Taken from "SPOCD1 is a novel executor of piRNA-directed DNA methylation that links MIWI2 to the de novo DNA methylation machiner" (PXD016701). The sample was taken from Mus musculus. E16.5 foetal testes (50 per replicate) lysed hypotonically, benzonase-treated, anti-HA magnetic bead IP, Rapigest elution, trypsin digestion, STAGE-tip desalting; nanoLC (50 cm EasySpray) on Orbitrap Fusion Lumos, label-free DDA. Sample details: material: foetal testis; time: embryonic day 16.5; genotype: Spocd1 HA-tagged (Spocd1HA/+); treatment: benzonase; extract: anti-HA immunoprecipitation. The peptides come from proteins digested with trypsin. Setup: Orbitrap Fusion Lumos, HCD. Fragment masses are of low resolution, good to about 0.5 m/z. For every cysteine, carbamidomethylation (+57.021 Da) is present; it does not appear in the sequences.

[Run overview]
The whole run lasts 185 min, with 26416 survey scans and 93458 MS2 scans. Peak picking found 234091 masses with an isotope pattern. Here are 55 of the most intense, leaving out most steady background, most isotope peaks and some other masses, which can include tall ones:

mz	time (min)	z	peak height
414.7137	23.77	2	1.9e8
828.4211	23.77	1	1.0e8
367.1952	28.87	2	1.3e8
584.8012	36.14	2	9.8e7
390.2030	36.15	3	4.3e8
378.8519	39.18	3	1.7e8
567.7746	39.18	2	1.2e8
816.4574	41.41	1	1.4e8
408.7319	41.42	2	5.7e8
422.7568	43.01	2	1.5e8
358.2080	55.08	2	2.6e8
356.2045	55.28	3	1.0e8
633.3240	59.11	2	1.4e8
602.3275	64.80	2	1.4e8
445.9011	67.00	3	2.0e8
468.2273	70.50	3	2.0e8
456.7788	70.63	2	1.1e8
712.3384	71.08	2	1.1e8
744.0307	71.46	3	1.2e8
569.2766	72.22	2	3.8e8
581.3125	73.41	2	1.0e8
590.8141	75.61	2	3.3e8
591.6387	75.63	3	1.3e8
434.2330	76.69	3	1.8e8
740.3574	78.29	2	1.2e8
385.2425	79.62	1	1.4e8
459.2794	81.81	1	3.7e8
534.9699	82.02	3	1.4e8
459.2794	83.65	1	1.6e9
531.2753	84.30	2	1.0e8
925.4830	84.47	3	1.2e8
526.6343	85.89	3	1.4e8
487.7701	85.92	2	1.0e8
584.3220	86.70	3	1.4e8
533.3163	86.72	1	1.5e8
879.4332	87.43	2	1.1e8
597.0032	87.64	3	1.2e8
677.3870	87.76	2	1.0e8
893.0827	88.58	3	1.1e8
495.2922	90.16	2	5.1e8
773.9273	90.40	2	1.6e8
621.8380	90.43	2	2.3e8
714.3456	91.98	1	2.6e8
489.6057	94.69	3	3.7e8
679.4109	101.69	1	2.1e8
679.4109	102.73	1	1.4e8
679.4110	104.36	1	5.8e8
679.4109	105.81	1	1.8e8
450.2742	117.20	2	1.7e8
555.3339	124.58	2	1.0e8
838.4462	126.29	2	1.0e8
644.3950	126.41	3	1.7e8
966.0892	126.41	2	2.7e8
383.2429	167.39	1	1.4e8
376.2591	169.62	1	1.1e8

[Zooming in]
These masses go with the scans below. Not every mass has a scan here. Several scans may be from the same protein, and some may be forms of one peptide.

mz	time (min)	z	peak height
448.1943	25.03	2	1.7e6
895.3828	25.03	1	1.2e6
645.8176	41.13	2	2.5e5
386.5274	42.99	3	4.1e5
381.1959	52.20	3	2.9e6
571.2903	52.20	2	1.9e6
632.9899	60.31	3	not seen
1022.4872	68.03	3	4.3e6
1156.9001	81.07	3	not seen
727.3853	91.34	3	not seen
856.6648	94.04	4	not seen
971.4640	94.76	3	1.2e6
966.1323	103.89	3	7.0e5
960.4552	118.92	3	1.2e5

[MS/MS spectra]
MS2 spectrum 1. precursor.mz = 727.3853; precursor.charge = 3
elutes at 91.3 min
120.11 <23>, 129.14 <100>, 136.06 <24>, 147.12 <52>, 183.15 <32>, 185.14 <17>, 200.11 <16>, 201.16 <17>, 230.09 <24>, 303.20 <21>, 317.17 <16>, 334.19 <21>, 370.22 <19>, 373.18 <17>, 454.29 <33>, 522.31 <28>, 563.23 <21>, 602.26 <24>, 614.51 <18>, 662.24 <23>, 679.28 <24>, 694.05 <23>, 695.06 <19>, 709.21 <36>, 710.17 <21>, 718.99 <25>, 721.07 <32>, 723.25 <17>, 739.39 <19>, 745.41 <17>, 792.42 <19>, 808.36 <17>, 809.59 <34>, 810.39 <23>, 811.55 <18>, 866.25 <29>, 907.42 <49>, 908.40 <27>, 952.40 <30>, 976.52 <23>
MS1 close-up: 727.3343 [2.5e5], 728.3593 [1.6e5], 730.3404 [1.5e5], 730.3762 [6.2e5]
Candidate: TKGYIFLEYASPAHAVDAVK, 99%
Marked peaks: 147.12 = y1; 317.17 = y3; 602.26 = y6; 739.39 = y7; 370.22 = y7²⁺; 810.39 = y8; 907.42 = y9; 454.29 = y9²⁺; 679.28 = y13²⁺; 809.59 = y15²⁺; 230.09 = b2; 563.23 = b5; 952.40 = b8; 129.14 = y1-H2O; 792.42 = y8-H2O; 120.11 = imm(F); 136.06 = imm(Y); 908.40 = y9+i

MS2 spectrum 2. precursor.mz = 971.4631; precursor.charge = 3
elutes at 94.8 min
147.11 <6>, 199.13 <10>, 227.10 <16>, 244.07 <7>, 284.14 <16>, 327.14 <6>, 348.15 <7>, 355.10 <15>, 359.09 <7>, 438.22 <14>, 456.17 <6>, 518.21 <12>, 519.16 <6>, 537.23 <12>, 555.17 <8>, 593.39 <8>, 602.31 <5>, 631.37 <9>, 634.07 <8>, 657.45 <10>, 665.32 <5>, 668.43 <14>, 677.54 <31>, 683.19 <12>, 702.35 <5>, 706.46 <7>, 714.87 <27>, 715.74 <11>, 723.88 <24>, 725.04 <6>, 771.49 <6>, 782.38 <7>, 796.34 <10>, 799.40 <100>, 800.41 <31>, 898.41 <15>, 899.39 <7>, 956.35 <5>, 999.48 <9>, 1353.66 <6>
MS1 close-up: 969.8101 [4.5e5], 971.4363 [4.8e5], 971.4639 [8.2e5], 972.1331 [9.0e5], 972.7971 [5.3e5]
Candidate: QSLSHM(ox)LCDDQDLPEGATVPALGLSNK, 90%
Marked peaks: 147.11 = y1; 348.15 = y3; 518.21 = y5; 631.37 = y6; 702.35 = y7; 799.40 = y8; 898.41 = y9; 999.48 = y10; 1353.66 = y14; 677.54 = y14²⁺; 602.31 = b10²⁺; 723.88 = b12²⁺; 244.07 = y2-NH3; 668.43 = y14-H2O²⁺; 683.19 = b6-NH3; 796.34 = b7-NH3; 956.35 = b8-NH3; 593.39 = b10-H2O²⁺; 657.45 = b11-H2O²⁺; 714.87 = b12-H2O²⁺; 771.49 = b13-H2O²⁺; 800.41 = y8+i; 899.39 = y9+i

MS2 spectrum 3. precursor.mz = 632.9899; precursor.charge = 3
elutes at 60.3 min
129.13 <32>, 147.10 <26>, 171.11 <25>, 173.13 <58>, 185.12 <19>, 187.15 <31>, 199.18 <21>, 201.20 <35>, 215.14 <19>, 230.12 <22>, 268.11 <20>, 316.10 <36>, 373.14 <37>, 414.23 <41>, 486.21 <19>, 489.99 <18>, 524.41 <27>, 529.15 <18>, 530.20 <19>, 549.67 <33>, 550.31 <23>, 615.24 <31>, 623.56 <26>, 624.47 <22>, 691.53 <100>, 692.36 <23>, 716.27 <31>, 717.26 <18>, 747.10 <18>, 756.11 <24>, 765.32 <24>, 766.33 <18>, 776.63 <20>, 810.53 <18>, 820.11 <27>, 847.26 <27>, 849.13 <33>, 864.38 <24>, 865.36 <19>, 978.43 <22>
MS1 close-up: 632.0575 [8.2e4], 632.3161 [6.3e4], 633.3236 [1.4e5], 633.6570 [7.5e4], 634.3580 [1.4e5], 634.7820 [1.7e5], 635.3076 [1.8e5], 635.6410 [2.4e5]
Candidate: SLDAEPSVPSAAKPSSPEK, 90%
Marked peaks: 147.10 = y1; 373.14 = y3; 187.15 = y3²⁺; 549.67 = y11²⁺; 691.53 = y14²⁺; 756.11 = y15²⁺; 849.13 = y17²⁺; 201.20 = b2; 316.10 = b3; 129.13 = y1-H2O; 529.15 = y5-H2O; 530.20 = y5-NH3; 747.10 = y15-H2O²⁺; 173.13 = a2

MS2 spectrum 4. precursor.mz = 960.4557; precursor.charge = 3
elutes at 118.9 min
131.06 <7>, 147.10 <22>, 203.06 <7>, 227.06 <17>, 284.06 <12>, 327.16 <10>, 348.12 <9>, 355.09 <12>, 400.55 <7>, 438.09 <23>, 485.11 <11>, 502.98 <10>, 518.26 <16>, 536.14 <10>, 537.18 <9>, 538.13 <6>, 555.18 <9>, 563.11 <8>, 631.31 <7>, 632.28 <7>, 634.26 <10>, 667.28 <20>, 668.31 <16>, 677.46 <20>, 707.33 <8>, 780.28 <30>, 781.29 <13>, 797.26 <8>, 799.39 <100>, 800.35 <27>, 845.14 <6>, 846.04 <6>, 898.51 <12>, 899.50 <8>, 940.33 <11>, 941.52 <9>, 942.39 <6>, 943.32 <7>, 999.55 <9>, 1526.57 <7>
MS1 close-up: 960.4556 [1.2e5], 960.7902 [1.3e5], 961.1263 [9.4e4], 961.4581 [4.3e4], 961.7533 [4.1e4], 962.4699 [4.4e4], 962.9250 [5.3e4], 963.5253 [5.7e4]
Compared with scan 2, the neutral mass is about 33.02 Da lighter. Recurring here: scan 2's y1, y3, y5, y6, y8, y9, y10 and y14²⁺. Moved by the same mass, divided by the ion's charge: that scan's b12²⁺ to 707.33.
Candidate: (pyro)-QSLSHMLCDDQDLPEGATVPALGLSNK, 99%
Marked peaks: 147.10 = y1; 131.06 = y2²⁺; 348.12 = y3; 518.26 = y5; 631.31 = y6; 799.39 = y8; 898.51 = y9; 999.55 = y10; 677.46 = y14²⁺; 536.14 = b5; 667.28 = b6; 780.28 = b7; 940.33 = b8; 707.33 = b12²⁺; 1526.57 = b13; 284.06 = a3; 781.29 = b7+i; 800.35 = y8+i; 899.50 = y9+i

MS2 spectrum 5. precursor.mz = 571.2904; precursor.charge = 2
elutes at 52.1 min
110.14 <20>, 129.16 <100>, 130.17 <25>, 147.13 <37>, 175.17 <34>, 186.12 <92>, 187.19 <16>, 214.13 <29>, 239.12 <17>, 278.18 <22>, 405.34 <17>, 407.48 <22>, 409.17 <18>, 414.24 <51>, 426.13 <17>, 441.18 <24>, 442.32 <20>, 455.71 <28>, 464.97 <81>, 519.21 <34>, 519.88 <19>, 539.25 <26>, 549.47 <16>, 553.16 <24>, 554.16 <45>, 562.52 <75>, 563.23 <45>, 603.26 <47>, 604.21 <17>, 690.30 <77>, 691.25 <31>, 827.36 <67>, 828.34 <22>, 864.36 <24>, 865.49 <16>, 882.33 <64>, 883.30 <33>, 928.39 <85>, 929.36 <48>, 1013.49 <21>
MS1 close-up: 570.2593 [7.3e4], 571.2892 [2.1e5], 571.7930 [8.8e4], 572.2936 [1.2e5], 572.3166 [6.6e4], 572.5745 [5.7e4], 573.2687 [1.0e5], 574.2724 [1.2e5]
Candidate: KMAQELYMK, 98%
Marked peaks: 147.13 = y1; 278.18 = y2; 441.18 = y3; 554.16 = y4; 882.33 = y7; 1013.49 = y8; 864.36 = b7; 129.16 = y1-H2O; 562.52 = precursor-H2O²⁺; 563.23 = precursor-NH3²⁺; 865.49 = b7+i; 883.30 = y7+i

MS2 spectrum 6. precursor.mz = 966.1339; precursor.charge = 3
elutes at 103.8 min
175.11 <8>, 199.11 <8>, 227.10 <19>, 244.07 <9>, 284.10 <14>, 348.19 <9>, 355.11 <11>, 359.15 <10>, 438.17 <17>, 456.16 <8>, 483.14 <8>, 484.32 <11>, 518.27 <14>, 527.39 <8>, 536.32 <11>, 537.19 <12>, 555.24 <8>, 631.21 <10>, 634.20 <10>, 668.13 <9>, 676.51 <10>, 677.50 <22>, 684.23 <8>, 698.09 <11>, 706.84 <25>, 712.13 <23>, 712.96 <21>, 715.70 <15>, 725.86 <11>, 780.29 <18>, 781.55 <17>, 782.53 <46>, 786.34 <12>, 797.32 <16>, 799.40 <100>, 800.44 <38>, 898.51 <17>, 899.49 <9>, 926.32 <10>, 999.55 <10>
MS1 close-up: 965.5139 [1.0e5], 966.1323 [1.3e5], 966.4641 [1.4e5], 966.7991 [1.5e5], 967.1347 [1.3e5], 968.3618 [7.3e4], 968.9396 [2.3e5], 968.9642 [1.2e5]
Compared with scan 2, this peptide measures about 15.99 Da lighter. Recurring here: that scan's y3, y5, y6, y8, y9, y10 and y14²⁺. Shifted by that mass, divided by the ion's charge: scan 2's b12²⁺ to 715.70.
Candidate: QSLSHMLCDDQDLPEGATVPALGLSNK, 90%
Marked peaks: 348.19 = y3; 518.27 = y5; 631.21 = y6; 799.40 = y8; 898.51 = y9; 999.55 = y10; 677.50 = y14²⁺; 684.23 = b6; 797.32 = b7; 537.19 = b9²⁺; 715.70 = b12²⁺; 244.07 = y2-NH3; 555.24 = y12-H2O²⁺; 782.53 = y16-H2O²⁺; 199.11 = b2-NH3; 800.44 = y8+i; 899.49 = y9+i

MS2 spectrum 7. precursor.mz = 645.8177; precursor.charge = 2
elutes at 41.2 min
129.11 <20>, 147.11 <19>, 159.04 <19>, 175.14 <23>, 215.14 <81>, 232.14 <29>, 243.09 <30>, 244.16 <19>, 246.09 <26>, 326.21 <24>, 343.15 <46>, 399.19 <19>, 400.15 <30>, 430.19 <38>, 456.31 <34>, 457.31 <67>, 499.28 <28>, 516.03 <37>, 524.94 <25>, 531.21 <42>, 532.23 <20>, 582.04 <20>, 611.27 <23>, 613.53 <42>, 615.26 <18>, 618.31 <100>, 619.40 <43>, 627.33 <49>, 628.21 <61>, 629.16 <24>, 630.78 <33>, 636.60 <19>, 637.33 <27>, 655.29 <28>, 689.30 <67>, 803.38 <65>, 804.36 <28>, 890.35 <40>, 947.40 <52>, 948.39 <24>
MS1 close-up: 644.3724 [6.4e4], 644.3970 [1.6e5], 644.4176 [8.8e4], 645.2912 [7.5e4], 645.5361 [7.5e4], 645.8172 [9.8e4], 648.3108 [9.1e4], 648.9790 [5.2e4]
Candidate: ELTGSNASTSPAR, 99%
Marked peaks: 175.14 = y1; 246.09 = y2; 343.15 = y3; 430.19 = y4; 531.21 = y5; 618.31 = y6; 689.30 = y7; 803.38 = y8; 890.35 = y9; 947.40 = y10; 524.94 = y11²⁺; 243.09 = b2; 948.39 = b10; 655.29 = b7-H2O; 215.14 = a2; 326.21 = b3-H2O or y3-NH3; 636.60 = precursor-H2O²⁺; 532.23 = y5+i; 619.40 = y6+i; 804.36 = y8+i

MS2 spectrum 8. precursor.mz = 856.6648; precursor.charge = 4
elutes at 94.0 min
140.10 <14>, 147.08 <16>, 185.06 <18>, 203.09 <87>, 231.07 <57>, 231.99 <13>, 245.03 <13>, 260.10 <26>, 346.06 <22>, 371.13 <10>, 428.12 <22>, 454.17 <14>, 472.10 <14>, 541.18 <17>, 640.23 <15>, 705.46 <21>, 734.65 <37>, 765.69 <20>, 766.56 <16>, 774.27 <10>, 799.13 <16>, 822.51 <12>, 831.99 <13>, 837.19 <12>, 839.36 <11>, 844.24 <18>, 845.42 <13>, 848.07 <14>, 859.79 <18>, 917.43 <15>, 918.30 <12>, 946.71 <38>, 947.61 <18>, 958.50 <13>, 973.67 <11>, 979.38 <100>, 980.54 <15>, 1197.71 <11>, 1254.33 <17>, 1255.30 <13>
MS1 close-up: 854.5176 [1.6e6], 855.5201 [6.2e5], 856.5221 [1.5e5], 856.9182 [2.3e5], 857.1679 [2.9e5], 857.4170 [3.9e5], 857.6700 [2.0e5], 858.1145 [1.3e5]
Candidate: TEDGSPSNELVSGGSDNRVIHWELENNQVLK, 90%
Marked peaks: 147.08 = y1; 260.10 = y2; 705.46 = y11²⁺; 946.71 = y15²⁺; 765.69 = y20³⁺; 1197.71 = y21²⁺; 1254.33 = y22²⁺; 231.07 = b2; 346.06 = b3; 472.10 = b5-H2O; 203.09 = a2; 917.43 = b9 or y24³⁺

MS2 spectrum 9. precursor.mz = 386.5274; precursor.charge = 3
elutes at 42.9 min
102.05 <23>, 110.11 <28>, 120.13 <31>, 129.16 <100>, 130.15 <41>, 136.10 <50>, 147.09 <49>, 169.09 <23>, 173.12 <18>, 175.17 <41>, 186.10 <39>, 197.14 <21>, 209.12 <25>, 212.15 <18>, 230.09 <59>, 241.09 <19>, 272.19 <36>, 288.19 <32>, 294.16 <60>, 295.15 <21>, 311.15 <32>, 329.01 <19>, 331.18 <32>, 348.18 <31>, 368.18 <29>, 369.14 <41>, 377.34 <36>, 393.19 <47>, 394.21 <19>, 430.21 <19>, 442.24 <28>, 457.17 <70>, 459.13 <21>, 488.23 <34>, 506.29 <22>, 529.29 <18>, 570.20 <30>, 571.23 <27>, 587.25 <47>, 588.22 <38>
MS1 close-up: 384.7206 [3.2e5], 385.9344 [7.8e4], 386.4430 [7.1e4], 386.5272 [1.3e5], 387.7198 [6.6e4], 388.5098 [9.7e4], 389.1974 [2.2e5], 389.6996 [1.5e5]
Against scan 5, the neutral mass is about 15.99 Da heavier. Shared peaks include that scan's y1. Shifted by that mass: that scan's y2 to 294.16, y3 to 457.17.
Candidate: KMAQELYM(ox)K, 99%
Marked peaks: 147.09 = y1; 294.16 = y2; 457.17 = y3; 331.18 = b3; 459.13 = b4; 230.09 = b4²⁺; 506.29 = b8²⁺ or y8-H2O²⁺; 570.20 = y4 or b5-H2O; 136.10 = imm(Y)

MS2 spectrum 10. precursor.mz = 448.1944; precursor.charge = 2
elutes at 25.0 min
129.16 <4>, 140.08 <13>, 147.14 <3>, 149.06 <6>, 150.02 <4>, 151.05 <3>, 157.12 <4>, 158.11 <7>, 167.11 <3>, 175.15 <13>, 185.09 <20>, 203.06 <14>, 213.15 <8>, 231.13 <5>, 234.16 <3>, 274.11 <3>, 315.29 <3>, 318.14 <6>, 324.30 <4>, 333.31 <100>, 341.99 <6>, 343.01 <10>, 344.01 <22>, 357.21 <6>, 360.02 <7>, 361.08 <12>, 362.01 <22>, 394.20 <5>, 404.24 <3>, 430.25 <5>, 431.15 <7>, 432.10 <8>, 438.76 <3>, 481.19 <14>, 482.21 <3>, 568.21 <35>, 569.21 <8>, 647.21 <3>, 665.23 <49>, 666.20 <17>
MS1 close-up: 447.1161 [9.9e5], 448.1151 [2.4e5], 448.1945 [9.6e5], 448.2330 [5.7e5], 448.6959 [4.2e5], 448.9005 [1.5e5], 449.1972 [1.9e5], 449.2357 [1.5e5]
Candidate: ETPSSCSK, 99%
Marked peaks: 147.14 = y1; 234.16 = y2; 394.20 = y3; 481.19 = y4; 568.21 = y5; 665.23 = y6; 333.31 = y6²⁺; 231.13 = b2; 129.16 = y1-H2O; 647.21 = y6-H2O; 213.15 = b2-H2O; 203.06 = a2; 482.21 = y4+i; 569.21 = y5+i; 666.20 = y6+i

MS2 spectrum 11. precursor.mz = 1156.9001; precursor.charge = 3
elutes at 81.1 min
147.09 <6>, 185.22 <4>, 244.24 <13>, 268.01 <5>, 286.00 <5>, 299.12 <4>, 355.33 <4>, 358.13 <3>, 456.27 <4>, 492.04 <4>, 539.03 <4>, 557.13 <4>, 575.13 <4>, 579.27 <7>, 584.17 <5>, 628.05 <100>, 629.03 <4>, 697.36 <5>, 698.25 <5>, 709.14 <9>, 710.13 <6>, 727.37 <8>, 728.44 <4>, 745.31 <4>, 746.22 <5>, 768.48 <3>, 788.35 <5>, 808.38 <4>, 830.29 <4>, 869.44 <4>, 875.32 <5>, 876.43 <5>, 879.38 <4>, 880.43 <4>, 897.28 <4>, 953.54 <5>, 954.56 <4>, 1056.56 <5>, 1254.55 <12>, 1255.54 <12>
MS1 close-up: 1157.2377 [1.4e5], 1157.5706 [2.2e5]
Candidate: STPSTSTTPTATQPTSLGQLAGQPPGQSNQTSNPK at M+1, 90%
Marked peaks: 147.09 = y1; 244.24 = y2; 358.13 = y3; 788.35 = y7; 875.32 = y8; 579.27 = y11²⁺; 1254.55 = y12; 628.05 = y12²⁺; 876.43 = y17²⁺; 286.00 = b3; 830.29 = b17²⁺; 268.01 = b3-H2O; 745.31 = b8-H2O; 1255.54 = y12+i

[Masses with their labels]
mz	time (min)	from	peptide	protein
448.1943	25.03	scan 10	ETPSSCSK	Dnmt3l
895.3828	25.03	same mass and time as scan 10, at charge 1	ETPSSCSK	Dnmt3l
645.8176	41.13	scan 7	ELTGSNASTSPAR	Baz2a
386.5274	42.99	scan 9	KMAQELYM(ox)K	Eif3b
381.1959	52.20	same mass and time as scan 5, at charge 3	KMAQELYMK	Eif3b
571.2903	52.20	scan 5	KMAQELYMK	Eif3b
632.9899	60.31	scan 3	SLDAEPSVPSAAKPSSPEK	Pogz
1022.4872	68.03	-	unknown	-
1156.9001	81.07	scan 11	STPSTSTTPTATQPTSLGQLAGQPPGQSNQTSNPK at M+1	Pogz
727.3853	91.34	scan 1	TKGYIFLEYASPAHAVDAVK	Eif3b
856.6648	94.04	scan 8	TEDGSPSNELVSGGSDNRVIHWELENNQVLK	Elp2
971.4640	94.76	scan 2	QSLSHM(ox)LCDDQDLPEGATVPALGLSNK	Elp2
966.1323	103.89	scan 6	QSLSHMLCDDQDLPEGATVPALGLSNK	Elp2
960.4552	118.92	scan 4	(pyro)-QSLSHMLCDDQDLPEGATVPALGLSNK	Elp2

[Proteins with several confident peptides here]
- Scans 1, 5 and 9: 2 peptides of Eukaryotic translation initiation factor 3 subunit B (Eif3b, Q8JZQ9). These scans cover residues 218-237 and 751-759 of its 803 residues.
- Scans 2, 4, 6 and 8: 2 peptides of Elongator complex protein 2 (Elp2, Q91WG4). These scans cover residues 69-99 and 482-508 of its 831 residues.
- Scans 3 and 11: 2 peptides of Pogo transposable element with ZNF domain (Pogz, Q8BZH4). These scans cover residues 251-285 and 407-425 of its 1409 residues.